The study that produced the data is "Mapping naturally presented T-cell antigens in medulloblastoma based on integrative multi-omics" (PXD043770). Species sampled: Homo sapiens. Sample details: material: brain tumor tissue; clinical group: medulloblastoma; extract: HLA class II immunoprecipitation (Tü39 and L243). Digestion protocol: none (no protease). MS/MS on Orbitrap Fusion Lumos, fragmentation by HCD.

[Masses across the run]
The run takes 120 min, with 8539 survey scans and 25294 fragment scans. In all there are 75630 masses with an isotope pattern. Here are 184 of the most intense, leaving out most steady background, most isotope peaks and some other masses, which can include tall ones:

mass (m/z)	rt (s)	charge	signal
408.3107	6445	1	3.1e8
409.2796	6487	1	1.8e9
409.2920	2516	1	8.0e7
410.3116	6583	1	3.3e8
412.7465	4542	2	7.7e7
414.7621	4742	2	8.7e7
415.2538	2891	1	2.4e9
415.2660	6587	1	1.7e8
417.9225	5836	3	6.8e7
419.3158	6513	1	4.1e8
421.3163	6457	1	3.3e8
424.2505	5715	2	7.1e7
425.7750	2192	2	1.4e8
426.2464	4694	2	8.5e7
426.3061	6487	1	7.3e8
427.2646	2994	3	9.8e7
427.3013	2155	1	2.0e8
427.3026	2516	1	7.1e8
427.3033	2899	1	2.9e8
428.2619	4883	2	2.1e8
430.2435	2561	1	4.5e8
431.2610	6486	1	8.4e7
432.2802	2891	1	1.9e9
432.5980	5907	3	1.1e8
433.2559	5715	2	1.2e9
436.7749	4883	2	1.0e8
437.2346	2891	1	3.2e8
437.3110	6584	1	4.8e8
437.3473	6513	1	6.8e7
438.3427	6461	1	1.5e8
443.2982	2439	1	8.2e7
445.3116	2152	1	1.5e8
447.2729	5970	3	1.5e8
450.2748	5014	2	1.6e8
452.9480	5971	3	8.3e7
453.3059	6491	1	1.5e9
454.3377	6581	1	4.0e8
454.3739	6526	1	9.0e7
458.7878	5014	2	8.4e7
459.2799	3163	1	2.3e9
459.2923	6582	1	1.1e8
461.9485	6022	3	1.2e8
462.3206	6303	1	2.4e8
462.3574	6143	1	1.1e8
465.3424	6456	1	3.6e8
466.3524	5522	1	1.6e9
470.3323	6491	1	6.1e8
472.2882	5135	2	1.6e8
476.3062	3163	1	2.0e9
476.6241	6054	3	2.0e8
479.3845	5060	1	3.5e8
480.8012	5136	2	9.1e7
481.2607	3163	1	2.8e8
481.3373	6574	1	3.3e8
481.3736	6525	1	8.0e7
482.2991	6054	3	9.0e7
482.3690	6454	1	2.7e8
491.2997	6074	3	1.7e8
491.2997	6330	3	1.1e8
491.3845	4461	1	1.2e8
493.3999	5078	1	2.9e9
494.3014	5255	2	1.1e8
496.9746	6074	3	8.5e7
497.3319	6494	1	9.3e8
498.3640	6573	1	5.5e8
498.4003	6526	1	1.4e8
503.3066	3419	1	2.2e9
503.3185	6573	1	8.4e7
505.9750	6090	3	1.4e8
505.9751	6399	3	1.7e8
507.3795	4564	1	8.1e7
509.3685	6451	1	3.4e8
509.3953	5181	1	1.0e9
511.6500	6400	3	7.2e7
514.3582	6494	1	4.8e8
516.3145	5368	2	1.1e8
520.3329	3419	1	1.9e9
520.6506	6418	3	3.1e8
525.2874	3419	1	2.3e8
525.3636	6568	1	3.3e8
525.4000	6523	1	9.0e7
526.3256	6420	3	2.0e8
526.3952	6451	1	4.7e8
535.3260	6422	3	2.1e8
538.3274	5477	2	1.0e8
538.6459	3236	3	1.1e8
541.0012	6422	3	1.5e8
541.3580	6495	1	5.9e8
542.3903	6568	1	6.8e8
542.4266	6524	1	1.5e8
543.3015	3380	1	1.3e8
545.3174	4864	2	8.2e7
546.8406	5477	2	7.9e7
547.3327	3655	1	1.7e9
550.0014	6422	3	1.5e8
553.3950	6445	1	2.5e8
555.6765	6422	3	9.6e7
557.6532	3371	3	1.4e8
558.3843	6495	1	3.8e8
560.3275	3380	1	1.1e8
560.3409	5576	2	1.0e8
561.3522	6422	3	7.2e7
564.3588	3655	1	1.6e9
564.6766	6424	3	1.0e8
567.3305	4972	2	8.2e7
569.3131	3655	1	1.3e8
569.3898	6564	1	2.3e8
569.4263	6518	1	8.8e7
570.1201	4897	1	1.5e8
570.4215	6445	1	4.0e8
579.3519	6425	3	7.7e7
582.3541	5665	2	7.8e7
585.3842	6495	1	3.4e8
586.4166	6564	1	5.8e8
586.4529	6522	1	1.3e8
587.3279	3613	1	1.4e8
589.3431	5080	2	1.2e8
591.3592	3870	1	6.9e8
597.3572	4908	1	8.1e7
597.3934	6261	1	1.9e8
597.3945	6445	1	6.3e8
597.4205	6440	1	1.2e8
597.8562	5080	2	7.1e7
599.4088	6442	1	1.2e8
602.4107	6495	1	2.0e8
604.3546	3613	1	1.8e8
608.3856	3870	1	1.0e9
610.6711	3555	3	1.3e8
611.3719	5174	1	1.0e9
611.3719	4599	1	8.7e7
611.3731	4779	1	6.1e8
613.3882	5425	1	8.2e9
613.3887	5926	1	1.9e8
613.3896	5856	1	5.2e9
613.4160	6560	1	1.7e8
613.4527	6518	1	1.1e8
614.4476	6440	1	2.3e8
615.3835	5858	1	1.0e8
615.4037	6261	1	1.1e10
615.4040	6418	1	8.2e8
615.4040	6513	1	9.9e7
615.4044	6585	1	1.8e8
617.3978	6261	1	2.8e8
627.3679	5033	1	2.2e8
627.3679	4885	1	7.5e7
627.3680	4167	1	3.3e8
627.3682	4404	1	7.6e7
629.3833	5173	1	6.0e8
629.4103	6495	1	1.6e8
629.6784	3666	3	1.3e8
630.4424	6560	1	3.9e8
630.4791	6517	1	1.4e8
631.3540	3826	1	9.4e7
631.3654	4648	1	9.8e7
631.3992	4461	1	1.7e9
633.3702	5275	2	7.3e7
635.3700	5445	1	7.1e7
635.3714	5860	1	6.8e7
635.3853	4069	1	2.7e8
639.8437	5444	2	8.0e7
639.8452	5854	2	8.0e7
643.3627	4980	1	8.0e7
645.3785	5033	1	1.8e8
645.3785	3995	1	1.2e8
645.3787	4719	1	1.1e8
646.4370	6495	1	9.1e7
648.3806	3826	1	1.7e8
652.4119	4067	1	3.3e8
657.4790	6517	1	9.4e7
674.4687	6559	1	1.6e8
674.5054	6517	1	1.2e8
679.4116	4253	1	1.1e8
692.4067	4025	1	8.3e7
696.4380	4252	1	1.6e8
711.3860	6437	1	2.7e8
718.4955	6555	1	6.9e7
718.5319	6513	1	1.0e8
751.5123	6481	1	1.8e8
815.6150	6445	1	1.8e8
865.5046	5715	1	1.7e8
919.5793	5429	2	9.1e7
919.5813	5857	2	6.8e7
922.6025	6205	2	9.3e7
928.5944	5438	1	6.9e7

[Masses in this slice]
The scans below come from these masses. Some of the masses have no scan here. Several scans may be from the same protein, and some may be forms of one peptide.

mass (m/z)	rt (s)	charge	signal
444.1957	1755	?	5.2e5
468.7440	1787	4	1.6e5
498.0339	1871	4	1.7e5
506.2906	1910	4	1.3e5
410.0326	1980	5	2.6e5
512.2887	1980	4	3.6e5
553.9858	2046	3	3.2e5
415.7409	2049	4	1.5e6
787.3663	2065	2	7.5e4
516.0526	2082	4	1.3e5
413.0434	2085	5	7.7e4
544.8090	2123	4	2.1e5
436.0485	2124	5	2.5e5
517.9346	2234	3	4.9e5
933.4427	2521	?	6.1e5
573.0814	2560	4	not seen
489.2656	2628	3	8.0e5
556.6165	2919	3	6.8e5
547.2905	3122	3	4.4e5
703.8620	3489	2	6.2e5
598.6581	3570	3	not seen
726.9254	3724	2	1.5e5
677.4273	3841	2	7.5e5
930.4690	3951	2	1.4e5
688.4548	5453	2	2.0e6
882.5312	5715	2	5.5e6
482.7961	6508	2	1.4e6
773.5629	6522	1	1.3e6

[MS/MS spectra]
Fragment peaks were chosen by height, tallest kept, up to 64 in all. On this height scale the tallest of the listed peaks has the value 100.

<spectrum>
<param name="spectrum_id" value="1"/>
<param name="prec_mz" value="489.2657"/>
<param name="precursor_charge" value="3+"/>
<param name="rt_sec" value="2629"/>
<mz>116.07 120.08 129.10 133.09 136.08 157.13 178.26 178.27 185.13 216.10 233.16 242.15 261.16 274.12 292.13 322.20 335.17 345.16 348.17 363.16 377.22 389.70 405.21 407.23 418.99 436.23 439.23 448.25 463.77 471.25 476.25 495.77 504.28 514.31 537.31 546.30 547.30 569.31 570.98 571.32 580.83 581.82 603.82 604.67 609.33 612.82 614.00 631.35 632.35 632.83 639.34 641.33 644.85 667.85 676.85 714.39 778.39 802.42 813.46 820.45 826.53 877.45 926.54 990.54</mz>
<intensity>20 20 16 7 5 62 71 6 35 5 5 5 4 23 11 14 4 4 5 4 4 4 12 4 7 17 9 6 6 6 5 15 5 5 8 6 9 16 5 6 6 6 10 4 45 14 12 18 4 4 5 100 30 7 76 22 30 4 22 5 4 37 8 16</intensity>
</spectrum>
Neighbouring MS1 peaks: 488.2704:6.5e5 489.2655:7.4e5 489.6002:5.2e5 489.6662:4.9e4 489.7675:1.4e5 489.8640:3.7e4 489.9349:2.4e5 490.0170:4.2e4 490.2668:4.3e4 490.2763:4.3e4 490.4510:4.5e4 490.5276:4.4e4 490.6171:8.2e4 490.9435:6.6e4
Fragment annotation: 631.35 [y6]; 778.39 [y7 +M(ox)]; 389.70 [y7^2]; 877.45 [y8 +V]; 439.23 [y8^2]; 990.54 [y9 +L]; 495.77 [y9^2]; 569.31 [y10^2 +F]; 612.82 [y11^2 +S]; 641.33 [y12^2 +G]; 676.85 [y13^2 +A]; 185.13 [b2 +LA]; 242.15 [b3 +G]; 476.25 [b5 +SF]; 714.39 [y7-CH4SO]; 813.46 [y8-CH4SO]; 407.23 [y8-CH4SO^2]; 926.54 [y9-CH4SO]; 463.77 [y9-CH4SO^2]; 537.31 [y10-CH4SO^2]; 580.83 [y11-CH4SO^2]; 603.82 [y11-H2O^2]; 609.33 [y12-CH4SO^2]; 644.85 [y13-CH4SO^2]; 667.85 [y13-H2O^2]; 571.32 [b6-H2O]; 157.13 [a2]; 448.25 [a5]; 216.10 [internal AGS]; 233.16 [internal FL-CO]; 261.16 [internal FL]; 274.12 [internal GSF-H2O]; 292.13 [internal GSF]; 363.16 [internal AGSF]; 405.21 [internal GSFL]; 120.08 [F immonium]
Candidates: {"LAGSFLVM(ox)GRKVDG": 0.99}

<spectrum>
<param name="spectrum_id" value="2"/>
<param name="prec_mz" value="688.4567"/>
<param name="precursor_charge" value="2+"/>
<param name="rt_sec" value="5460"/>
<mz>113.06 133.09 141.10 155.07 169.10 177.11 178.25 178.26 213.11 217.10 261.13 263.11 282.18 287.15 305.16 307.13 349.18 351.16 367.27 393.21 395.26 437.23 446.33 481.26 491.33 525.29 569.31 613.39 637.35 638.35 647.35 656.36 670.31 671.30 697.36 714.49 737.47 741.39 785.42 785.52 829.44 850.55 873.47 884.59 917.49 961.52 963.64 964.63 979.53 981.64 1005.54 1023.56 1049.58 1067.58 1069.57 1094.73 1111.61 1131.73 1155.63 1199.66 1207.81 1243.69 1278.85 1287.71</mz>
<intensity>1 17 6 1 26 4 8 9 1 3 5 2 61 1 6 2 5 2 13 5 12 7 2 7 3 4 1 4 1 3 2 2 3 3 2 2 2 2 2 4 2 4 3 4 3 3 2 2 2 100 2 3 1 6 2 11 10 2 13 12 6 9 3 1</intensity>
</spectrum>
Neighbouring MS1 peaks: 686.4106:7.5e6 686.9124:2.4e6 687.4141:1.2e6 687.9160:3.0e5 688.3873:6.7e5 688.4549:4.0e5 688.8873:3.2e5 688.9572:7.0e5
Fragment annotation: 714.49 [y6]; 785.52 [y7 +A]; 884.59 [y8 +V]; 981.64 [y9 +P]; 491.33 [y9^2]; 1094.73 [y10 +L]; 1207.81 [y11 +L]; 1278.85 [y12 +A]; 169.10 [b2 +PA]; 282.18 [b3 +L]; 395.26 [b4 +L]; 1131.73 [b11]; 963.64 [y9-H2O]; 141.10 [a2]; 367.27 [a4]; 964.63 [y9-H2O iso1]
Candidates: {"PALLPVASRLLLL": 0.99}

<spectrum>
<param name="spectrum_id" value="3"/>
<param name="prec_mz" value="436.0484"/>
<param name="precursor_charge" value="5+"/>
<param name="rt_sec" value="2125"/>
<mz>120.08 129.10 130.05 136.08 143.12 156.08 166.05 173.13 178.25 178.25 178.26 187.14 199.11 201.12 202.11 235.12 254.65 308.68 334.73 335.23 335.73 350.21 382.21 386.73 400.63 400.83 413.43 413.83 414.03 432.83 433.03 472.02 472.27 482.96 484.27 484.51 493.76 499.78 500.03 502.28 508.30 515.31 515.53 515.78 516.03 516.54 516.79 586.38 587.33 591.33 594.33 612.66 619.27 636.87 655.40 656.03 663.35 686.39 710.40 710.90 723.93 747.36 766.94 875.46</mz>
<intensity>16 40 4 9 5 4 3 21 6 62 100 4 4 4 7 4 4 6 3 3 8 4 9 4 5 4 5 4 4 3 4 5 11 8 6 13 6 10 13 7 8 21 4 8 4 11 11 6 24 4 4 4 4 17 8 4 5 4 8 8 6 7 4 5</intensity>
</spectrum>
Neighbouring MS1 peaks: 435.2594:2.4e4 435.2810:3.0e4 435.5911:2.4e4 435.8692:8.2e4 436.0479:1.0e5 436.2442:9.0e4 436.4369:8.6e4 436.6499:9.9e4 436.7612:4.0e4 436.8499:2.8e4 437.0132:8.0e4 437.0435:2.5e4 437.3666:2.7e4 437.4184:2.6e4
Fragment annotation: 619.27 [y5]; 747.36 [y6 +K]; 875.46 [y7 +K]; 636.87 [y11^2]; 710.40 [y12^2 +F]; 766.94 [y13^2 +I]; 656.03 [y17^3]; 413.43 [y18^5 +P]; 502.28 [b9^2]; 587.33 [b11^2 +GI]; 493.76 [y8-NH3^2]; 120.08 [F immonium]; 710.90 [y12^2 iso1]
Candidates: {"IPGTKM(ox)IFVGIKKKEERAD": 0.99}

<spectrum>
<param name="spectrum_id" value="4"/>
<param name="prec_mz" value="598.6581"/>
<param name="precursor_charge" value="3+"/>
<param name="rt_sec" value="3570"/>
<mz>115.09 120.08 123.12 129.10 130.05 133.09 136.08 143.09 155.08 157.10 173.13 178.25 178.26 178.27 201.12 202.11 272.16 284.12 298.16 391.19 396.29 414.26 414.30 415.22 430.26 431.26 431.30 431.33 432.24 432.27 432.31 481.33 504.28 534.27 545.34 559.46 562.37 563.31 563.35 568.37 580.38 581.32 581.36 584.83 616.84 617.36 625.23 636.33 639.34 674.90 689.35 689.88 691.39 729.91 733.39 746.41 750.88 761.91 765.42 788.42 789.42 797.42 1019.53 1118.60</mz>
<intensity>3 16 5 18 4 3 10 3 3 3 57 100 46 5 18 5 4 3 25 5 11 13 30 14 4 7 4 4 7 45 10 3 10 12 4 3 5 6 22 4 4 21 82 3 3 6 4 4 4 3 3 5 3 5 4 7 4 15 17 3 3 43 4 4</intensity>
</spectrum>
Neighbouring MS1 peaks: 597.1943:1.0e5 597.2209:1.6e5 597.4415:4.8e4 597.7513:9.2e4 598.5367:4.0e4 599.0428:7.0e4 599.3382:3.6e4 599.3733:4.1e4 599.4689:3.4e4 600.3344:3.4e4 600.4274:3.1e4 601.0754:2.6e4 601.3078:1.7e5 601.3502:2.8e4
Fragment annotation: 1019.53 [y9]; 1118.60 [y10 +V]; 689.88 [y12^2 +FL]; 761.91 [y14^2 +GS]; 797.42 [y15^2 +A]; 201.12 [b2 +SL]; 272.16 [b3 +A]; 729.91 [y14-CH4SO^2]; 765.42 [y15-CH4SO^2]; 788.42 [y15-H2O^2]; 173.13 [a2]; 120.08 [F immonium]
Candidates: {"SLAGSFLVM(ox)GRKVDGQL": 0.90}

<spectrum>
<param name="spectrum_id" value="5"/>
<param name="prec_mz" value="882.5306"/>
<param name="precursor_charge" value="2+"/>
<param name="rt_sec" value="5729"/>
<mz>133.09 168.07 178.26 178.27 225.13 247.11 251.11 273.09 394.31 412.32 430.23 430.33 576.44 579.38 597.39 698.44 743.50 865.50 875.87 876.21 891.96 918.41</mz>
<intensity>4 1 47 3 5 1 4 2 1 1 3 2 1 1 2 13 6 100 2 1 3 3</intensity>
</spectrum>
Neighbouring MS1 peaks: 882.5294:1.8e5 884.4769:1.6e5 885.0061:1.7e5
Fragment annotation: no ion series assigned
Candidates: unassigned

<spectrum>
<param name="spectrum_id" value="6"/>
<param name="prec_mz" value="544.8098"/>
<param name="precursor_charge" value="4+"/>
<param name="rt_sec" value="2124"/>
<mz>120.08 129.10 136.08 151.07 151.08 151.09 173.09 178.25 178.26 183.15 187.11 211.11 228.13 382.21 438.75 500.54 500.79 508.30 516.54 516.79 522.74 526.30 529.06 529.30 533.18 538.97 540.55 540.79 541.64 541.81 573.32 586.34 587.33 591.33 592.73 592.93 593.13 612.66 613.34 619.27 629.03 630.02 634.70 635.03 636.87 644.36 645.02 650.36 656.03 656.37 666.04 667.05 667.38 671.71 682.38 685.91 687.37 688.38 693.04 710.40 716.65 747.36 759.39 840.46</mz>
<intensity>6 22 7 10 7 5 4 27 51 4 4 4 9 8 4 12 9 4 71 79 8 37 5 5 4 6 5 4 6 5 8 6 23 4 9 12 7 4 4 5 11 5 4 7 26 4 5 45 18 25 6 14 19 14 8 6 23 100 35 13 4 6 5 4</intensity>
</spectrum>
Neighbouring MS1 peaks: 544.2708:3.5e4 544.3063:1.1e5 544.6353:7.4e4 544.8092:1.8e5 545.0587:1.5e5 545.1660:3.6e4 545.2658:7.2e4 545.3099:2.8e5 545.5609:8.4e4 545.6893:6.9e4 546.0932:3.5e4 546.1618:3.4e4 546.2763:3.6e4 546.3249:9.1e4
Same neutral mass as scan 3, in a different charge state and at about the same time. Shared peaks include scan 3's b11^2, y5, y6, y11^2, y12^2 and y17^3.
Fragment annotation: 619.27 [y5]; 747.36 [y6 +K]; 636.87 [y11^2]; 710.40 [y12^2 +F]; 840.46 [y14^2 +M(ox)I]; 656.03 [y17^3 +GTK]; 688.38 [y18^3 +P]; 516.54 [y18^4]; 587.33 [b11^2]; 183.15 [a2]; 540.55 [prec-NH3^4]; 120.08 [F immonium]; 516.79 [y18^4 iso1]; 656.37 [y17^3 iso1]
Candidates: {"IPGTKM(ox)IFVGIKKKEERAD": 0.99}

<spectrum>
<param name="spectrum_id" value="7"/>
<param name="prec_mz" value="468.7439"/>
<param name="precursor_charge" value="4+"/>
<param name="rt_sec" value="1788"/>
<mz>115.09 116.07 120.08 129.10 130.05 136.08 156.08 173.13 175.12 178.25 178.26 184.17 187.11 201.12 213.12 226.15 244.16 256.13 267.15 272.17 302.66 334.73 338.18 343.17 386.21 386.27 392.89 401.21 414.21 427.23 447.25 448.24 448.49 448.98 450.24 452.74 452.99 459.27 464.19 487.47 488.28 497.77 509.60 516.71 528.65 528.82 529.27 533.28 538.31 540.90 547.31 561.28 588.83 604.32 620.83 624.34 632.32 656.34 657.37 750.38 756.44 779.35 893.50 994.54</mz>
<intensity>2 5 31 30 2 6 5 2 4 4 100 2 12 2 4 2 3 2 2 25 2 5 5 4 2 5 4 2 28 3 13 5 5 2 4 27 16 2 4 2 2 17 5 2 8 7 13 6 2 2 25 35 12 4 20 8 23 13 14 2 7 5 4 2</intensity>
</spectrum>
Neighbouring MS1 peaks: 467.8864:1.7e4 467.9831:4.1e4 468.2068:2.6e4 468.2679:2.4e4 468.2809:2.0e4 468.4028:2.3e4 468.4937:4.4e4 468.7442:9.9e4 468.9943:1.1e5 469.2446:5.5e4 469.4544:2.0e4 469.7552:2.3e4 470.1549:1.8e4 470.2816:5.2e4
Fragment annotation: 175.12 [y1 +R]; 272.17 [y2 +P]; 401.21 [y3 +E]; 529.27 [y4 +Q]; 657.37 [y5 +K]; 756.44 [y6 +V]; 893.50 [y7 +H]; 447.25 [y7^2]; 994.54 [y8 +T]; 497.77 [y8^2]; 547.31 [y9^2 +V]; 620.83 [y10^2 +M(ox)]; 656.34 [y11^2 +A]; 343.17 [b3 +DRA]; 414.21 [b4 +A]; 561.28 [b5 +F]; 632.32 [b6 +A]; 779.35 [b7 +M(ox)]; 256.13 [y4-H2O^2]; 538.31 [y9-H2O^2]; 588.83 [y10-CH4SO^2]; 624.34 [y11-CH4SO^2]; 386.21 [a4]; 533.28 [a5]; 604.32 [a6]; 452.74 [prec-CH4SO^4]; 173.13 [internal VT-CO]; 201.12 [internal VT]; 338.18 [internal VTH]; 120.08 [F immonium]; 452.99 [prec-CH4SO^4 iso1]
Candidates: {"DRAAFAM(ox)VTHVKQEPR": 0.99}

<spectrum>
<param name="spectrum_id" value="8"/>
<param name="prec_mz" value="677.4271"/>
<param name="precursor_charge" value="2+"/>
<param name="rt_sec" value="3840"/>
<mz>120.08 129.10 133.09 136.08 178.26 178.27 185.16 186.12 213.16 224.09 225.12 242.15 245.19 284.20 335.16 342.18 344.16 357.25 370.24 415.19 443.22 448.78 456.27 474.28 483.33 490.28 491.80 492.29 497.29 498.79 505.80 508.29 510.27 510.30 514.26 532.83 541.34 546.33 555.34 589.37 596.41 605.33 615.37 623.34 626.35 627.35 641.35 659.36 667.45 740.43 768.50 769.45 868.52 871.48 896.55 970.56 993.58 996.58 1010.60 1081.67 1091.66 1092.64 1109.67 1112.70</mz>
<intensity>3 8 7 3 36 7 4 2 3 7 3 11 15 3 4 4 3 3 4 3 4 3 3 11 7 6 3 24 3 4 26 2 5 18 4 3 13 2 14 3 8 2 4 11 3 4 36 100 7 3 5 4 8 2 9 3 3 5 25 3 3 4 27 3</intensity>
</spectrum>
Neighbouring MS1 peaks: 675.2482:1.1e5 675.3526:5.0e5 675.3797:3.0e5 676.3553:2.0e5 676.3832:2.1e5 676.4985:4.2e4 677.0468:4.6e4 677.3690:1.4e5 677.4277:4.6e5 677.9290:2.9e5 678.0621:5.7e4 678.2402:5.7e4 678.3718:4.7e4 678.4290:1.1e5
Fragment annotation: 245.19 [y2 +IL]; 1112.70 [y11]; 242.15 [b2 +IQ]; 370.24 [b3 +K]; 483.33 [b4 +I]; 596.41 [b5 +L]; 667.45 [b6 +A]; 768.50 [b7 +T]; 896.55 [b9 +GA]; 448.78 [b9^2]; 1010.60 [b10 +N]; 505.80 [b10^2]; 1109.67 [b11 +V]; 555.34 [b11^2]; 740.43 [y8-H2O]; 225.12 [b2-NH3]; 993.58 [b10-NH3]; 497.29 [b10-NH3^2]; 1091.66 [b11-H2O]; 1092.64 [b11-NH3]; 546.33 [b11-H2O^2]; 1081.67 [a11]; 342.18 [internal GANV]; 344.16 [internal TGAN]
Candidates: {"IQKILATGANVIL": 0.99}

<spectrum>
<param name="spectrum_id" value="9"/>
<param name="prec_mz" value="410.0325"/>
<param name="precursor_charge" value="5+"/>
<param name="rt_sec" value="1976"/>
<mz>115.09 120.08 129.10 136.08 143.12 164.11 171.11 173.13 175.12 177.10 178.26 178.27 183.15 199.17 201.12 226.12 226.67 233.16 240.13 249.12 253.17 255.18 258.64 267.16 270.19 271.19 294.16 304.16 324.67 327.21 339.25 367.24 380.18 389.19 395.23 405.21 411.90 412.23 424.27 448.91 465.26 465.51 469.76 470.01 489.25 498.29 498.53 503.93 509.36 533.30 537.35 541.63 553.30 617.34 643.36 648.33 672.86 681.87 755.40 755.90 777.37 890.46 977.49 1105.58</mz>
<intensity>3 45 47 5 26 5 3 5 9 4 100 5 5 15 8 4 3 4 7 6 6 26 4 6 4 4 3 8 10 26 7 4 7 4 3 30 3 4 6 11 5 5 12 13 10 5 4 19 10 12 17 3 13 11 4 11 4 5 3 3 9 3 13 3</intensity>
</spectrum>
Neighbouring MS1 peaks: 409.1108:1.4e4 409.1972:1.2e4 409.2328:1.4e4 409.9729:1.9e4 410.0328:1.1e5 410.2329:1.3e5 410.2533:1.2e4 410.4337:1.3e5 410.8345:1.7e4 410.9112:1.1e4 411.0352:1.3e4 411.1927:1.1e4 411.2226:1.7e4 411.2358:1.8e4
Fragment annotation: 175.12 [y1 +R]; 304.16 [y2 +E]; 405.21 [y3 +T]; 533.30 [y4 +K]; 267.16 [y4^2]; 648.33 [y5 +D]; 324.67 [y5^2]; 777.37 [y6 +E]; 389.19 [y6^2]; 890.46 [y7 +L]; 977.49 [y8 +S]; 489.25 [y8^2]; 1105.58 [y9 +K]; 553.30 [y9^2]; 617.34 [y10^2 +K]; 411.90 [y10^3]; 681.87 [y11^2 +E]; 755.40 [y12^2 +F]; 503.93 [y12^3]; 541.63 [y13^3 +L]; 171.11 [b2 +GL]; 327.21 [b3 +R]; 164.11 [b3^2]; 424.27 [b4 +P]; 537.35 [b5 +L]; 258.64 [y4-NH3^2]; 380.18 [y6-H2O^2]; 672.86 [y11-H2O^2]; 143.12 [a2]; 509.36 [a5]; 173.13 [internal SL-CO]; 201.12 [internal SL]; 270.19 [internal LR]; 367.24 [internal LRP]; 120.08 [F immonium]; 412.23 [y10^3 iso1]; 755.90 [y12^2 iso1]
Candidates: {"GLRPLFEKKSLEDKTER": 0.99}

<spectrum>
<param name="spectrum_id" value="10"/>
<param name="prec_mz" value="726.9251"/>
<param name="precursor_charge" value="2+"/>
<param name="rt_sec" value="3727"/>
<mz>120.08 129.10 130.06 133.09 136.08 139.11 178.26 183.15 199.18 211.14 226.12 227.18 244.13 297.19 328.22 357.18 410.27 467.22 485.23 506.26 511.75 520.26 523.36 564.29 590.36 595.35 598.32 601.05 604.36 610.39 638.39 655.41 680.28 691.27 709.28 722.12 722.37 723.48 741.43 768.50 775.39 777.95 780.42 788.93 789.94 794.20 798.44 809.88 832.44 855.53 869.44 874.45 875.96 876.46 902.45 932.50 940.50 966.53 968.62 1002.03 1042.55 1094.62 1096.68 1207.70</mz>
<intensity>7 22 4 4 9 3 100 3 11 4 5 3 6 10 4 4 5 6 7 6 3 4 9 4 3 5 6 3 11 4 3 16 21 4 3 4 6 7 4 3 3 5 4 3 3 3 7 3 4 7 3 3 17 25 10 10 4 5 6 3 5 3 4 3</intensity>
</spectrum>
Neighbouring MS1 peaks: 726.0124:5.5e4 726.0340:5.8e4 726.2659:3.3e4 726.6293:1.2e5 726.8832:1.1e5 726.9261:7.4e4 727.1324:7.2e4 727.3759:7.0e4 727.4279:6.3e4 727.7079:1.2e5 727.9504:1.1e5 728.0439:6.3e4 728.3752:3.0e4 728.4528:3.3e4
Fragment annotation: 655.41 [y6]; 768.50 [y7 +L]; 855.53 [y8 +S]; 968.62 [y9 +I]; 1096.68 [y10 +Q]; 357.18 [b3 +(ac)-ADK]; 485.23 [b4 +Q]; 598.32 [b5 +I]; 798.44 [b7 +SL]; 966.53 [b9 +PA]; 1094.62 [b10 +K]; 1207.70 [b11 +L]; 604.36 [b11^2]; 638.39 [y6-NH3]; 467.22 [b4-H2O]; 780.42 [b7-H2O]; 595.35 [b11-H2O^2]; 297.19 [internal PAK]; 410.27 [internal LPAK]; 523.36 [internal PAKLI]
Candidates: {"(ac)-ADKQISLPAKLIN": 0.99}

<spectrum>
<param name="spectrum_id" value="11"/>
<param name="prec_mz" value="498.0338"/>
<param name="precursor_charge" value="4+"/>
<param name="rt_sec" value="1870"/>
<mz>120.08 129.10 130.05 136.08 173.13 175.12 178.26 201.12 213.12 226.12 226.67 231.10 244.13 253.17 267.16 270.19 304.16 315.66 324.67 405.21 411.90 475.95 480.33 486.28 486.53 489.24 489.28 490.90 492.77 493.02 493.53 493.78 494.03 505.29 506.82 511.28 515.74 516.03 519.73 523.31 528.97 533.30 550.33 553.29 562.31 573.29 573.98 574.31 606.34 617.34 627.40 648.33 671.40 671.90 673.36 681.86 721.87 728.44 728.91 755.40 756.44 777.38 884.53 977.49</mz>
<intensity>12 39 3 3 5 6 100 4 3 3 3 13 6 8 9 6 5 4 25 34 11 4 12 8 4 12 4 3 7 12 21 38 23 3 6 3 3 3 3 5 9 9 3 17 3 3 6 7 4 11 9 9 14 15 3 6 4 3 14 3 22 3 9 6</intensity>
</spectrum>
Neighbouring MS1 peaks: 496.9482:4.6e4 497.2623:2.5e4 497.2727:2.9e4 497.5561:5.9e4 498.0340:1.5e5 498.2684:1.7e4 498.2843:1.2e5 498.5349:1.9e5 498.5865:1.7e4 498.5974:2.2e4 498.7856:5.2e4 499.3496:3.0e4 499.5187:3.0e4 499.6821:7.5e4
Relative to scan 9, this peptide measures about 57.02 Da lighter. Shared peaks include scan 9's y6, y8, y8^2, y9^2, y10^2, y10^3, y11^2 and y12^2. Shifted by that mass: scan 9's b3 to 270.19 (b2 here), b5 to 480.33 (b4 here).
Fragment annotation: 175.12 [y1 +R]; 304.16 [y2 +E]; 405.21 [y3 +T]; 533.30 [y4 +K]; 267.16 [y4^2]; 648.33 [y5 +D]; 324.67 [y5^2]; 777.38 [y6 +E]; 977.49 [y8 +SL]; 489.24 [y8^2]; 553.29 [y9^2 +K]; 617.34 [y10^2 +K]; 411.90 [y10^3]; 681.86 [y11^2 +E]; 755.40 [y12^2 +F]; 573.98 [y14^3 +PL]; 270.19 [b2 +LR]; 480.33 [b4 +PL]; 627.40 [b5 +F]; 756.44 [b6 +E]; 884.53 [b7 +K]; 506.82 [b8^2 +K]; 550.33 [b9^2 +S]; 671.40 [b11^2 +LE]; 728.91 [b12^2 +D]; 486.28 [b12^3]; 528.97 [b13^3 +K]; 315.66 [y5-H2O^2]; 253.17 [b2-NH3]; 728.44 [a6]; 493.53 [prec-H2O^4]; 493.78 [prec-NH3^4]; 173.13 [internal SL-CO]; 201.12 [internal SL]; 231.10 [internal TE]; 244.13 [internal DK]; 120.08 [F immonium]; 494.03 [prec-NH3^4 iso1]; 574.31 [y14^3 iso1]; 671.90 [b11^2 iso1]
Candidates: {"LRPLFEKKSLEDKTER": 0.99}

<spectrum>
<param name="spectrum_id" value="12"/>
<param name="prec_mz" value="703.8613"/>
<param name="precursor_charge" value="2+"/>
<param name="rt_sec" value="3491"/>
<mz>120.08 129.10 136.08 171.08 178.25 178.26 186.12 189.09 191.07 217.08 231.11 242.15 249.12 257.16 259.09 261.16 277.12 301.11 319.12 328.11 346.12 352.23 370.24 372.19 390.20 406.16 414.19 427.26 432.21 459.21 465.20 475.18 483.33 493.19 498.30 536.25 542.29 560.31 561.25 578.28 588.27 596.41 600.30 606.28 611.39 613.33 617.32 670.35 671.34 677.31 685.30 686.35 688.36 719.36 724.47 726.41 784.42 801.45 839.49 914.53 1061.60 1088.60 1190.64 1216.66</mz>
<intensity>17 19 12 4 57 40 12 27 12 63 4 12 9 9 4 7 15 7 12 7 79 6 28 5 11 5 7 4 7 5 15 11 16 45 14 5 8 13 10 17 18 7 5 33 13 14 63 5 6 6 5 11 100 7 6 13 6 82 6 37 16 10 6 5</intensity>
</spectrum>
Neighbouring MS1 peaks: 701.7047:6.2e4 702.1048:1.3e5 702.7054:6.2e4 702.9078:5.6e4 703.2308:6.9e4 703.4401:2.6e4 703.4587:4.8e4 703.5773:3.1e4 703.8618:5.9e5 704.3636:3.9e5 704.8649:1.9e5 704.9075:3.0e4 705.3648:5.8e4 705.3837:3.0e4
Fragment annotation: 191.07 [y2 +DG]; 319.12 [y3 +Q]; 432.21 [y4 +L]; 560.31 [y5 +K]; 617.32 [y6 +G]; 688.36 [y7 +A]; 801.45 [y8 +I]; 914.53 [y9 +L]; 1061.60 [y10 +F]; 1190.64 [y11 +E]; 217.08 [b2 +SE]; 346.12 [b3 +E]; 493.19 [b4 +F]; 606.28 [b5 +L]; 719.36 [b6 +I]; 1088.60 [b10]; 1216.66 [b11 +Q]; 301.11 [y3-H2O]; 542.29 [y5-H2O]; 600.30 [y6-NH3]; 670.35 [y7-H2O]; 671.34 [y7-NH3]; 784.42 [y8-NH3]; 328.11 [b3-H2O]; 475.18 [b4-H2O]; 588.27 [b5-H2O]; 189.09 [a2]; 465.20 [a4]; 578.28 [a5]; 186.12 [internal GK]; 242.15 [internal LQ]; 249.12 [internal EF-CO]; 257.16 [internal AGK]; 259.09 [internal EE]; 261.16 [internal FL]; 277.12 [internal EF]; 370.24 [internal KLQ]; 372.19 [internal EFL-H2O]; 390.20 [internal EFL]; 406.16 [internal EEF]; 427.26 [internal GKLQ]; 120.08 [F immonium]
Candidates: {"SEEFLIAGKLQDG": 0.99}

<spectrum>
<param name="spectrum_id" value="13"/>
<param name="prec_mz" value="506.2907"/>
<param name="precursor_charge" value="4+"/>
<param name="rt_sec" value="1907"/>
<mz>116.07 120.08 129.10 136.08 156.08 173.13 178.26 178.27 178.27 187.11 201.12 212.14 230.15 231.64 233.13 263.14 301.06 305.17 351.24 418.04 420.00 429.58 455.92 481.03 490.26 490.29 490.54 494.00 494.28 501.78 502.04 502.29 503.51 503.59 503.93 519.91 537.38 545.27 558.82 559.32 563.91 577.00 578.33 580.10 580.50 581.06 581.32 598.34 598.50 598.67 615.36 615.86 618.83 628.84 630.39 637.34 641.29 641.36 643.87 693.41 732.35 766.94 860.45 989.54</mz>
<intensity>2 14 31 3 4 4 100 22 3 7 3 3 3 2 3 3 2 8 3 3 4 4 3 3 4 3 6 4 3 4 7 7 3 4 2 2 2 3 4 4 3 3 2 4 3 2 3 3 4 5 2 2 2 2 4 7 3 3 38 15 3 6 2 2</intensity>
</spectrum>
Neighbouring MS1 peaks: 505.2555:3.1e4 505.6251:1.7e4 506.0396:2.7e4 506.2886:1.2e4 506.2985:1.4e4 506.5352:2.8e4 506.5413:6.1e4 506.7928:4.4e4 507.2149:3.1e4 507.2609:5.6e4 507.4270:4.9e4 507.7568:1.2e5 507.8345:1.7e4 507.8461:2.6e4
Fragment annotation: 732.35 [y6]; 860.45 [y7 +K]; 558.82 [y9^2 +KK]; 615.36 [y10^2 +I]; 643.87 [y11^2 +G]; 429.58 [y11^3]; 693.41 [y12^2 +V]; 766.94 [y13^2 +F]; 598.34 [y15^3 +M(ox)I]; 481.03 [y16^4 +K]; 230.15 [b2 +TK]; 490.26 [b4 +M(ox)I]; 637.34 [b5 +F]; 212.14 [b2-H2O]; 501.78 [prec-H2O^4]; 502.04 [prec-NH3^4]; 120.08 [F immonium]; 502.29 [prec-NH3^4 iso1]; 559.32 [y9^2 iso1]; 598.67 [y15^3 iso1]; 615.86 [y10^2 iso1]
Candidates: {"TKM(ox)IFVGIKKKEERADL": 0.98}

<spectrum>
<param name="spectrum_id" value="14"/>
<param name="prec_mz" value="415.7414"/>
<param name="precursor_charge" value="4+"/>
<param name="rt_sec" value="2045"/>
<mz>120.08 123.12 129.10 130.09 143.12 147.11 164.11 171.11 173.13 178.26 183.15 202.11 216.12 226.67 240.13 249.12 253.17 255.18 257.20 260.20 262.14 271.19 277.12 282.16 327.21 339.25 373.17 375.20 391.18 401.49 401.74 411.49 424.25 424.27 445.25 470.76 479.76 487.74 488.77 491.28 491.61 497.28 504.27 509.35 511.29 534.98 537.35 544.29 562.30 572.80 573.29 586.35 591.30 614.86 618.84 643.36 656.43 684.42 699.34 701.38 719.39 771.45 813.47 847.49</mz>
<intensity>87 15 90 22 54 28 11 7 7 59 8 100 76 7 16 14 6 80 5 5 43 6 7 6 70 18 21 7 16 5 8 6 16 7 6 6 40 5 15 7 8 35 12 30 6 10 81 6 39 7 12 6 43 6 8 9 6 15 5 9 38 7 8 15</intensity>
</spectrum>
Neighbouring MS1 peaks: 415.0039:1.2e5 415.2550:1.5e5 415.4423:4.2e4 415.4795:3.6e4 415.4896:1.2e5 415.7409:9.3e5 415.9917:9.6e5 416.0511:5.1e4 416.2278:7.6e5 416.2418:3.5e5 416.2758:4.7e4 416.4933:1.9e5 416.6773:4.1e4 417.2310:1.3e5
Against scan 9, this peptide measures about 386.19 Da lighter. Recurring here: scan 9's b2, b3, b3^2, b4 and b5. Shifted by that mass: scan 9's y4 to 147.11 (y1 here), y5 to 262.14 (y2 here), y6 to 391.18 (y3 here), y7 to 504.27 (y4 here), y8 to 591.30 (y5 here).
Fragment annotation: 147.11 [y1 +K]; 262.14 [y2 +D]; 391.18 [y3 +E]; 504.27 [y4 +L]; 591.30 [y5 +S]; 719.39 [y6 +K]; 847.49 [y7 +K]; 424.25 [y7^2]; 488.77 [y8^2 +E]; 562.30 [y9^2 +F]; 375.20 [y9^3]; 618.84 [y10^2 +L]; 445.25 [y11^3 +P]; 497.28 [y12^3 +R]; 534.98 [y13^3 +L]; 401.49 [y13^4]; 171.11 [b2 +GL]; 327.21 [b3 +R]; 164.11 [b3^2]; 424.27 [b4 +P]; 537.35 [b5 +L]; 684.42 [b6 +F]; 129.10 [y1-H2O]; 130.09 [y1-NH3]; 373.17 [y3-H2O]; 573.29 [y5-H2O]; 701.38 [y6-H2O]; 479.76 [y8-H2O^2]; 143.12 [a2]; 509.35 [a5]; 656.43 [a6]; 411.49 [prec-NH3^4]; 249.12 [internal FE-CO]; 257.20 [internal KK]; 277.12 [internal FE]; 120.08 [F immonium]; 401.74 [y13^4 iso1]
Candidates: {"GLRPLFEKKSLEDK": 0.99}

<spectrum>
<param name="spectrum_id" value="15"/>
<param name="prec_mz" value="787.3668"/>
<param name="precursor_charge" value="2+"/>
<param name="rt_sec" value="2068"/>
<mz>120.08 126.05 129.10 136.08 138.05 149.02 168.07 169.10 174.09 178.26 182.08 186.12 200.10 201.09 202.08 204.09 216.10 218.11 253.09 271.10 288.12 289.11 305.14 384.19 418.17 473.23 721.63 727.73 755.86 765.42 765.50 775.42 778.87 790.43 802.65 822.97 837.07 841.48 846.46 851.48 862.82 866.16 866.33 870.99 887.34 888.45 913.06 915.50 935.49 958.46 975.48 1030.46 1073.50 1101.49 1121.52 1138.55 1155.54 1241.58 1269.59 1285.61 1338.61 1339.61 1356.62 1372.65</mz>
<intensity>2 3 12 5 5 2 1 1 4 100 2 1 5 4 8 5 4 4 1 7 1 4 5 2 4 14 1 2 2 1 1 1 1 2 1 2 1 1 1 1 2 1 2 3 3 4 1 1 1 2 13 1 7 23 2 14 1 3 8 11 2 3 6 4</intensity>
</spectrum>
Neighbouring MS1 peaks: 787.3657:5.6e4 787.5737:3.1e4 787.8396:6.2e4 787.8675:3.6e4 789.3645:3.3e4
Fragment annotation: 218.11 [y2 +QA]; 305.14 [y3 +S]; 473.23 [y5 +PA]; 888.45 [y9]; 975.48 [y10 +S]; 1138.55 [y11 +Y]; 1285.61 [y12 +F]; 1372.65 [y13 +S]; 202.08 [b2 +NS]; 289.11 [b3 +S]; 1030.46 [b9]; 1101.49 [b10 +A]; 1269.59 [b12 +PA]; 1356.62 [b13 +S]; 200.10 [y2-H2O]; 201.09 [y2-NH3]; 288.12 [y3-NH3]; 958.46 [y10-NH3]; 1121.52 [y11-NH3]; 271.10 [b3-H2O]; 418.17 [b4-H2O]; 1338.61 [b13-H2O]; 174.09 [a2]; 1073.50 [a10]; 1241.58 [a12]; 169.10 [internal AP]; 216.10 [internal SQ]; 384.19 [internal PASQ]; 120.08 [F immonium]; 136.08 [Y immonium]
Candidates: {"NSSFYSTRSAPASQA": 0.99}

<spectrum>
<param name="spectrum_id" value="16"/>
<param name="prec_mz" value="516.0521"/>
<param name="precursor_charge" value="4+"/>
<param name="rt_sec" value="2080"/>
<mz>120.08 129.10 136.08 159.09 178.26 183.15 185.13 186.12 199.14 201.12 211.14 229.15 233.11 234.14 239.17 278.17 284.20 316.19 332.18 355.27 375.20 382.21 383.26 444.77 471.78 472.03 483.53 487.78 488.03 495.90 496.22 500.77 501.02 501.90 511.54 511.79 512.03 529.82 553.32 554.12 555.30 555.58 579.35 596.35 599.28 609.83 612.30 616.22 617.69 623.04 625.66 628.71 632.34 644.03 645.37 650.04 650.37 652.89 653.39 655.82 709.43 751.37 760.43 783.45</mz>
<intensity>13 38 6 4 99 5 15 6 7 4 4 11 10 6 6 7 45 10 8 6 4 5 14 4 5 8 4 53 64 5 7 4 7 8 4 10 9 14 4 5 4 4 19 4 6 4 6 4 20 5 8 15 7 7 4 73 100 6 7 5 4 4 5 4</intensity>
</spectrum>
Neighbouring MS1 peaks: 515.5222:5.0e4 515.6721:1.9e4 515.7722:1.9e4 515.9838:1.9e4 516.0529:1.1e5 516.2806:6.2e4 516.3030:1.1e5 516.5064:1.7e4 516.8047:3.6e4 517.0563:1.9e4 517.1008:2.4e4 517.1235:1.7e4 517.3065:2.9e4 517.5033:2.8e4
Against scan 3, the neutral mass is about 115.03 Da lighter. Moved by the same mass, divided by the ion's charge: scan 3's y6 to 632.34 (y5 here), y7 to 760.43 (y6 here), y11^2 to 579.35 (y10^2 here), y12^2 to 652.89 (y11^2 here), y13^2 to 709.43 (y12^2 here).
Fragment annotation: 375.20 [y3 +ERA]; 632.34 [y5 +KE]; 760.43 [y6 +K]; 444.77 [y7^2 +K]; 529.82 [y9^2 +GI]; 579.35 [y10^2 +V]; 652.89 [y11^2 +F]; 709.43 [y12^2 +I]; 617.69 [y16^3]; 650.04 [y17^3 +P]; 487.78 [y17^4]; 211.14 [b2 +IP]; 183.15 [a2]; 120.08 [F immonium]; 488.03 [y17^4 iso1]; 650.37 [y17^3 iso1]; 653.39 [y11^2 iso1]
Candidates: {"IPGTKM(ox)IFVGIKKKEERA": 0.99}

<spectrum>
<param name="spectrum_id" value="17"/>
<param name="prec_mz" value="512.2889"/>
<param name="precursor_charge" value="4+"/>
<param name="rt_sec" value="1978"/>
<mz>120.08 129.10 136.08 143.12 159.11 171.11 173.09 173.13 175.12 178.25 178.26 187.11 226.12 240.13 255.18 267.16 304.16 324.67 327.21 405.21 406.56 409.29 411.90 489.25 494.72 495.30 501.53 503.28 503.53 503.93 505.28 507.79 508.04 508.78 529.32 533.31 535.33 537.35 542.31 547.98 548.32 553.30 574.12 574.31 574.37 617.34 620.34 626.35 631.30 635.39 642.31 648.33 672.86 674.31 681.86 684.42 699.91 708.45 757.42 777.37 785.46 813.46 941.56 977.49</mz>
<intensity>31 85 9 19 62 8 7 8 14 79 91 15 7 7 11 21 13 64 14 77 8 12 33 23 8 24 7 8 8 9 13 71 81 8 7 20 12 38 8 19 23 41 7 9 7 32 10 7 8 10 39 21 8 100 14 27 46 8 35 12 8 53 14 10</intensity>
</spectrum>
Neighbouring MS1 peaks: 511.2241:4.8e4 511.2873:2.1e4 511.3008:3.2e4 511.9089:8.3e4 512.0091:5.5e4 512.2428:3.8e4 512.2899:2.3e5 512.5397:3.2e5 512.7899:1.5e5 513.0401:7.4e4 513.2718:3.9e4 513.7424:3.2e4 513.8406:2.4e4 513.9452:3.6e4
Same neutral mass as scan 9, at another charge and at about the same time. The peaks in common include that scan's y6, y8, y8^2, y9^2, y10^2, y10^3, y11^2 and y12^3.
Fragment annotation: 175.12 [y1 +R]; 304.16 [y2 +E]; 405.21 [y3 +T]; 533.31 [y4 +K]; 267.16 [y4^2]; 648.33 [y5 +D]; 324.67 [y5^2]; 777.37 [y6 +E]; 977.49 [y8 +SL]; 489.25 [y8^2]; 553.30 [y9^2 +K]; 617.34 [y10^2 +K]; 411.90 [y10^3]; 681.86 [y11^2 +E]; 503.93 [y12^3 +F]; 171.11 [b2 +GL]; 327.21 [b3 +R]; 537.35 [b5 +PL]; 684.42 [b6 +F]; 813.46 [b7 +E]; 941.56 [b8 +K]; 535.33 [b9^2 +K]; 635.39 [b11^2 +SL]; 699.91 [b12^2 +E]; 757.42 [b13^2 +D]; 505.28 [b13^3]; 547.98 [b14^3 +K]; 672.86 [y11-H2O^2]; 143.12 [a2]; 785.46 [a7]; 507.79 [prec-H2O^4]; 508.04 [prec-NH3^4]; 120.08 [F immonium]; 548.32 [b14^3 iso1]
Candidates: {"GLRPLFEKKSLEDKTER": 0.99}

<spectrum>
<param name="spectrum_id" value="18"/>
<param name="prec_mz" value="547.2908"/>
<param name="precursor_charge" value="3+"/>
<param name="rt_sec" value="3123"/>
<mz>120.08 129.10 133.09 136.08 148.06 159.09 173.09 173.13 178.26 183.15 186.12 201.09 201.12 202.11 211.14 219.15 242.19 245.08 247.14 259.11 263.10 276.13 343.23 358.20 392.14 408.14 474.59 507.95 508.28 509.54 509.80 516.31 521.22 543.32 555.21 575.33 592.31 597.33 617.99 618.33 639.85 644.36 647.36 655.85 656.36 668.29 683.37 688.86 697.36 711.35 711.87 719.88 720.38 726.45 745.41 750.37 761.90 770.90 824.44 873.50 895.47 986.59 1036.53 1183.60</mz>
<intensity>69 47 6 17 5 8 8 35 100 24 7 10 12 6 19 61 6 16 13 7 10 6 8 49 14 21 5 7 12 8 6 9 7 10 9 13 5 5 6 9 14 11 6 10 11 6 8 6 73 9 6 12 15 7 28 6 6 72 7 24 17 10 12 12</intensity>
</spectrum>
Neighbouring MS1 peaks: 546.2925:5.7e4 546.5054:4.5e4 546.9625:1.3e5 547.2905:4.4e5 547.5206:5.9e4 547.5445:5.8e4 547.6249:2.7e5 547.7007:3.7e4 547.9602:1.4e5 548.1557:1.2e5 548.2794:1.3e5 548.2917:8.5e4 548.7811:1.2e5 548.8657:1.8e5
Fragment annotation: 148.06 [y1 +E]; 358.20 [y3 +PI]; 543.32 [y5 +GK]; 644.36 [y6 +T]; 745.41 [y7 +T]; 873.50 [y8 +K]; 986.59 [y9 +L]; 575.33 [y10^2 +Y]; 639.85 [y11^2 +E]; 697.36 [y12^2 +D]; 770.90 [y13^2 +F]; 247.14 [b2 +VF]; 688.86 [y12-NH3^2]; 761.90 [y13-H2O^2]; 219.15 [a2]; 183.15 [internal PI-CO]; 186.12 [internal GK]; 211.14 [internal PI]; 242.19 [internal LK]; 245.08 [internal DE]; 263.10 [internal FD]; 343.23 [internal LKT]; 392.14 [internal FDE]; 408.14 [internal DEY]; 521.22 [internal DEYL]; 555.21 [internal FDEY]; 120.08 [F immonium]; 136.08 [Y immonium]
Candidates: {"VFDEYLKTTGKPIE": 0.99}

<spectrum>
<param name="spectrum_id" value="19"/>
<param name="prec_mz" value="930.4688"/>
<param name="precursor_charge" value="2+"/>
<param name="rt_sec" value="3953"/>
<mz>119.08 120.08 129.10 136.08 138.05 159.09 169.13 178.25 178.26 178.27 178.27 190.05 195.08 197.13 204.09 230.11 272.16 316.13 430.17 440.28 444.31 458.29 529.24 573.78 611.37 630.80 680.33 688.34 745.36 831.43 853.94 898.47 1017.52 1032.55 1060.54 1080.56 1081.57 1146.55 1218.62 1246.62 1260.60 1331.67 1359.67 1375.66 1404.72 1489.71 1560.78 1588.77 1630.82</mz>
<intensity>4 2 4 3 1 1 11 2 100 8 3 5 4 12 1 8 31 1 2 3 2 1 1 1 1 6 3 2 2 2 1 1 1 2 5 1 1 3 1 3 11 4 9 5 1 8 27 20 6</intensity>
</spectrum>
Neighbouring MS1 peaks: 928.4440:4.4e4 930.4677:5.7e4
Fragment annotation: 272.16 [y3 +PVG]; 1404.72 [y12]; 1630.82 [y14 +PE]; 230.11 [b2 +TQ]; 1060.54 [b9]; 1246.62 [b10 +W]; 1375.66 [b11 +E]; 688.34 [b11^2]; 1489.71 [b12 +N]; 745.36 [b12^2]; 1588.77 [b13 +V]; 1032.55 [a9]; 1218.62 [a10]; 1560.78 [a13]; 430.17 [internal WEN]; 529.24 [internal VWEN]; 136.08 [Y immonium]; 159.09 [W immonium]
Candidates: {"TQPEYRVSVWENVPVG": 0.90}

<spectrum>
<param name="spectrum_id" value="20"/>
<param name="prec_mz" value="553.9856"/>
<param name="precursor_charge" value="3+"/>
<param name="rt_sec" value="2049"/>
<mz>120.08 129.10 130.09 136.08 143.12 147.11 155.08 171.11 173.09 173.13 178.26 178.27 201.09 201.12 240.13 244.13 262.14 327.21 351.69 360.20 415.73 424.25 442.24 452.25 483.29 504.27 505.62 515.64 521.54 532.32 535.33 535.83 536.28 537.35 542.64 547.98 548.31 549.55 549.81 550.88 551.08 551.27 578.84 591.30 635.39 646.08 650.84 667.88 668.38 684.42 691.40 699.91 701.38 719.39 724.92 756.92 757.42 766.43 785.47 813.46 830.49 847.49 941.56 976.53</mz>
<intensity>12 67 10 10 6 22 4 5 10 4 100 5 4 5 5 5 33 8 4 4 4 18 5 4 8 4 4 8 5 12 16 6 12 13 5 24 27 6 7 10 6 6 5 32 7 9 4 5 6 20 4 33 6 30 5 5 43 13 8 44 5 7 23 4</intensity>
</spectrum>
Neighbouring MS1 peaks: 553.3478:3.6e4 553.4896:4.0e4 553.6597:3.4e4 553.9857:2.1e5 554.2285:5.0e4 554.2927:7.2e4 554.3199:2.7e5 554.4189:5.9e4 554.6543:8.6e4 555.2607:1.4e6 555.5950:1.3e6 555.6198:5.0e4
The same neutral mass as scan 14, at another charge and at about the same time. Recurring here: that scan's b6, y1, y2, y4, y5, y6, y7 and y7^2.
Fragment annotation: 147.11 [y1 +K]; 262.14 [y2 +D]; 504.27 [y4 +LE]; 591.30 [y5 +S]; 719.39 [y6 +K]; 360.20 [y6^2]; 847.49 [y7 +K]; 424.25 [y7^2]; 976.53 [y8 +E]; 171.11 [b2 +GL]; 327.21 [b3 +R]; 537.35 [b5 +PL]; 684.42 [b6 +F]; 813.46 [b7 +E]; 941.56 [b8 +K]; 535.33 [b9^2 +K]; 578.84 [b10^2 +S]; 635.39 [b11^2 +L]; 699.91 [b12^2 +E]; 757.42 [b13^2 +D]; 129.10 [y1-H2O]; 130.09 [y1-NH3]; 244.13 [y2-H2O]; 701.38 [y6-H2O]; 351.69 [y6-NH3^2]; 415.73 [y7-NH3^2]; 691.40 [b12-NH3^2]; 143.12 [a2]; 785.47 [a7]; 547.98 [prec-H2O^3]; 548.31 [prec-NH3^3]; 173.13 [internal SL-CO]; 201.12 [internal SL]; 120.08 [F immonium]
Candidates: {"GLRPLFEKKSLEDK": 0.99}

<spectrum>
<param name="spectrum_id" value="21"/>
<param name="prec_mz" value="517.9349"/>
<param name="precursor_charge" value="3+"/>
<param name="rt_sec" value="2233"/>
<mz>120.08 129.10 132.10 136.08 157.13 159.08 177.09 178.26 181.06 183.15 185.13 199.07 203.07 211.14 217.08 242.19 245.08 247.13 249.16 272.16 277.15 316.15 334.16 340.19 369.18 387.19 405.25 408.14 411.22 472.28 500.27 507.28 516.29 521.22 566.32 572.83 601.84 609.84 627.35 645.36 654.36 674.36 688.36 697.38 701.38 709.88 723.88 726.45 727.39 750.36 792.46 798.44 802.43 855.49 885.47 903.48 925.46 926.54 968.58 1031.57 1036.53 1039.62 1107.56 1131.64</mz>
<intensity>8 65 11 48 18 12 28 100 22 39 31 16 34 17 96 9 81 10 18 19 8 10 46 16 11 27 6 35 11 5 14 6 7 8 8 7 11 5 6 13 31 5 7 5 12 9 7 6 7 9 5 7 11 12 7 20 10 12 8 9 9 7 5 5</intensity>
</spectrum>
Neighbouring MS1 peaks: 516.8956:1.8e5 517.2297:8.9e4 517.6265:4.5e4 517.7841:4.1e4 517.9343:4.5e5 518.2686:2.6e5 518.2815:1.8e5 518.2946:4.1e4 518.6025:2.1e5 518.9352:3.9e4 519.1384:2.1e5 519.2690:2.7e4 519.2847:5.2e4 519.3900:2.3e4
Fragment annotation: 177.09 [y2 +AS]; 701.38 [y7]; 802.43 [y8 +T]; 903.48 [y9 +T]; 1031.57 [y10 +K]; 516.29 [y10^2]; 572.83 [y11^2 +L]; 654.36 [y12^2 +Y]; 245.08 [b2 +DE]; 408.14 [b3 +Y]; 521.22 [b4 +L]; 750.36 [b6 +KT]; 1036.53 [b9 +TGK]; 688.36 [b12^2 +PIE]; 723.88 [b13^2 +A]; 159.08 [y2-H2O]; 885.47 [y9-H2O]; 507.28 [y10-H2O^2]; 645.36 [y12-H2O^2]; 709.88 [y13-H2O^2]; 217.08 [a2]; 183.15 [internal PI-CO]; 211.14 [internal PI]; 242.19 [internal LK]; 249.16 [internal YL-CO]; 277.15 [internal YL]; 340.19 [internal PIE]; 405.25 [internal YLK]; 411.22 [internal PIEA]; 136.08 [Y immonium]
Candidates: {"DEYLKTTGKPIEAS": 0.99}

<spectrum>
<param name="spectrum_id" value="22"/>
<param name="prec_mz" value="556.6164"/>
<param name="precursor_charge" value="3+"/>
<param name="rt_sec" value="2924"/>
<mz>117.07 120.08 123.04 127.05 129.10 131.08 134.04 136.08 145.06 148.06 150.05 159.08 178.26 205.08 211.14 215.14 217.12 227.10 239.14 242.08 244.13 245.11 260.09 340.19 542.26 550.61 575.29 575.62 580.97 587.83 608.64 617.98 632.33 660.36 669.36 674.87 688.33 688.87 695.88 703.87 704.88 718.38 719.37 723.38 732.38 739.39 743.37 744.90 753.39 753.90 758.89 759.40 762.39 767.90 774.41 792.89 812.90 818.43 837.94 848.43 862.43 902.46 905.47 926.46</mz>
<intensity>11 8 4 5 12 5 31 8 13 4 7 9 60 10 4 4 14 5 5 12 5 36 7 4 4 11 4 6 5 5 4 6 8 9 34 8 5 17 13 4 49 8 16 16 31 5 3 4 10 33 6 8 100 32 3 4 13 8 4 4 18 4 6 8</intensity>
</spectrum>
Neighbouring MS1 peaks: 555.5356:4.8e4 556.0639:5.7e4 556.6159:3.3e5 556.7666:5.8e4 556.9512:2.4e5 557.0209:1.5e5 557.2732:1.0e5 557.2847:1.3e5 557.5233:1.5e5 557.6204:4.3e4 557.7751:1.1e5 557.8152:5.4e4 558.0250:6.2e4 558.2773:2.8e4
Fragment annotation: 134.04 [y1 +D]; 205.08 [y2 +A]; 719.37 [y7]; 818.43 [y8 +V]; 905.47 [y9 +S]; 587.83 [y11^2 +RL]; 669.36 [y12^2 +Y]; 704.88 [y13^2 +A]; 762.39 [y14^2 +D]; 145.06 [b2 +GS]; 260.09 [b3 +D]; 688.87 [b13^2]; 732.38 [b14^2 +S]; 767.90 [b15^2 +A]; 660.36 [y12-H2O^2]; 695.88 [y13-H2O^2]; 753.39 [y14-H2O^2]; 127.05 [b2-H2O]; 242.08 [b3-H2O]; 723.38 [b14-H2O^2]; 758.89 [b15-H2O^2]; 117.07 [a2]; 550.61 [prec-H2O^3]; 131.08 [internal SA-CO]; 159.08 [internal SA]; 136.08 [Y immonium]; 759.40 [b15-H2O^2 iso1]
Candidates: {"GSDAYRLSVSRALSAD": 0.99}

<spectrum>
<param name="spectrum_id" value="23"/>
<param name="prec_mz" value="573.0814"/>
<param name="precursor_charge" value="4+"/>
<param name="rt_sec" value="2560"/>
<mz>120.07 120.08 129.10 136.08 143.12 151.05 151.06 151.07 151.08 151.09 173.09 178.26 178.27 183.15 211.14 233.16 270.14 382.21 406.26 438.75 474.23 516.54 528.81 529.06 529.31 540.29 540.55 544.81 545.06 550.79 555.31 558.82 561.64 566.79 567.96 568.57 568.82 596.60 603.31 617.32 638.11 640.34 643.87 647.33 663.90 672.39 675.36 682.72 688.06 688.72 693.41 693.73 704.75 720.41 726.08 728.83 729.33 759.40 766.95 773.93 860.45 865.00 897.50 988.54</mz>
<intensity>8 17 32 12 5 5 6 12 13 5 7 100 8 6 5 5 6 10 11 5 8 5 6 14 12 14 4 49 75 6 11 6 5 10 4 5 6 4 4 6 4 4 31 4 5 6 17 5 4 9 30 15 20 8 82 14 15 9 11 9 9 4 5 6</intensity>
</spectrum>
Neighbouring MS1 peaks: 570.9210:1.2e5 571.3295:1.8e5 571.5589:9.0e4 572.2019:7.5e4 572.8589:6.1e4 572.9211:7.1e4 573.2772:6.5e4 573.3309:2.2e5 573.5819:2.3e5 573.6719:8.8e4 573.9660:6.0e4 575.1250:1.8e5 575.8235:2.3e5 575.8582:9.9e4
Against scan 6, this peptide measures about 113.09 Da heavier. Shifted by that mass, divided by the ion's charge: that scan's y6 to 860.45 (y7 here), y11^2 to 693.41 (y12^2 here), y12^2 to 766.95 (y13^2 here), y17^3 to 693.73 (y18^3 here), y18^3 to 726.08 (y19^3 here).
Fragment annotation: 603.31 [y5]; 860.45 [y7 +KE]; 988.54 [y8 +K]; 558.82 [y9^2 +K]; 643.87 [y11^2 +GI]; 693.41 [y12^2 +V]; 766.95 [y13^2 +F]; 693.73 [y18^3]; 726.08 [y19^3 +P]; 544.81 [y19^4]; 211.14 [b2 +IP]; 183.15 [a2]; 568.82 [prec-NH3^4]; 120.08 [F immonium]; 545.06 [y19^4 iso1]
Candidates: {"IPGTKM(ox)IFVGIKKKEERADL": 0.90}

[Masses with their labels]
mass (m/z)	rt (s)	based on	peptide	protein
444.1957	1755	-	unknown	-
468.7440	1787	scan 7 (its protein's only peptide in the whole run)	DRAAFAM(ox)VTHVKQEPR	TRRAP (rests on one peptide)
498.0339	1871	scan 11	LRPLFEKKSLEDKTER	F2
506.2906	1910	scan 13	TKM(ox)IFVGIKKKEERADL	CYCS
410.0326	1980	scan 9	GLRPLFEKKSLEDKTER	F2
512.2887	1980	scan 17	GLRPLFEKKSLEDKTER	F2
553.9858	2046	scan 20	GLRPLFEKKSLEDK	F2
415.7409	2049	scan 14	GLRPLFEKKSLEDK	F2
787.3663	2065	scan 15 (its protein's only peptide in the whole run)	NSSFYSTRSAPASQA	NUMA1 (rests on one peptide)
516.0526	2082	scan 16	IPGTKM(ox)IFVGIKKKEERA	CYCS
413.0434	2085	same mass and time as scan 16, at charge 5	IPGTKM(ox)IFVGIKKKEERA	CYCS
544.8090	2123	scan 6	IPGTKM(ox)IFVGIKKKEERAD	CYCS
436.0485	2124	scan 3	IPGTKM(ox)IFVGIKKKEERAD	CYCS
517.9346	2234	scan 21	DEYLKTTGKPIEAS	ANXA6
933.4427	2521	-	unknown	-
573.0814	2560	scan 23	IPGTKM(ox)IFVGIKKKEERADL	CYCS
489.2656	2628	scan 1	LAGSFLVM(ox)GRKVDG	SFRP5
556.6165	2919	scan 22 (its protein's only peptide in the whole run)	GSDAYRLSVSRALSAD	PTGFRN (rests on one peptide)
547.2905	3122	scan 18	VFDEYLKTTGKPIE	ANXA6
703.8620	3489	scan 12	SEEFLIAGKLQDG	TIMP1
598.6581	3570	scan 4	SLAGSFLVM(ox)GRKVDGQL	SFRP5
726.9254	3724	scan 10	(ac)-ADKQISLPAKLIN	SLC25A22
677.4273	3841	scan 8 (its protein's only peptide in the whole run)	IQKILATGANVIL	TCP1 (rests on one peptide)
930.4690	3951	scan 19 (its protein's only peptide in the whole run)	TQPEYRVSVWENVPVG	PCDHGA3 (rests on one peptide)
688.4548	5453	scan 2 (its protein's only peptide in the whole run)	PALLPVASRLLLL	CUTA (rests on one peptide)
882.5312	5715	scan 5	unknown	-
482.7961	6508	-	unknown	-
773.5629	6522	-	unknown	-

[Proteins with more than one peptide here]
- Scans 1 and 4: 2 peptides of Secreted frizzled-related protein 5 (SFRP5, Q5T4F7). These scans cover residues 260-276 of its 317 residues.
- Scans 3, 6, 13, 16 and 23: 4 peptides of Cytochrome c (CYCS, P99999). These scans cover residues 76-95 of its 105 residues.
- Scans 9, 11, 14, 17 and 20: 3 peptides of Prothrombin (F2, P00734). These scans cover residues 337-353 of its 622 residues.
- Scans 18 and 21: 2 peptides of Annexin A6 (ANXA6, P08133). These scans cover residues 214-229 of its 673 residues.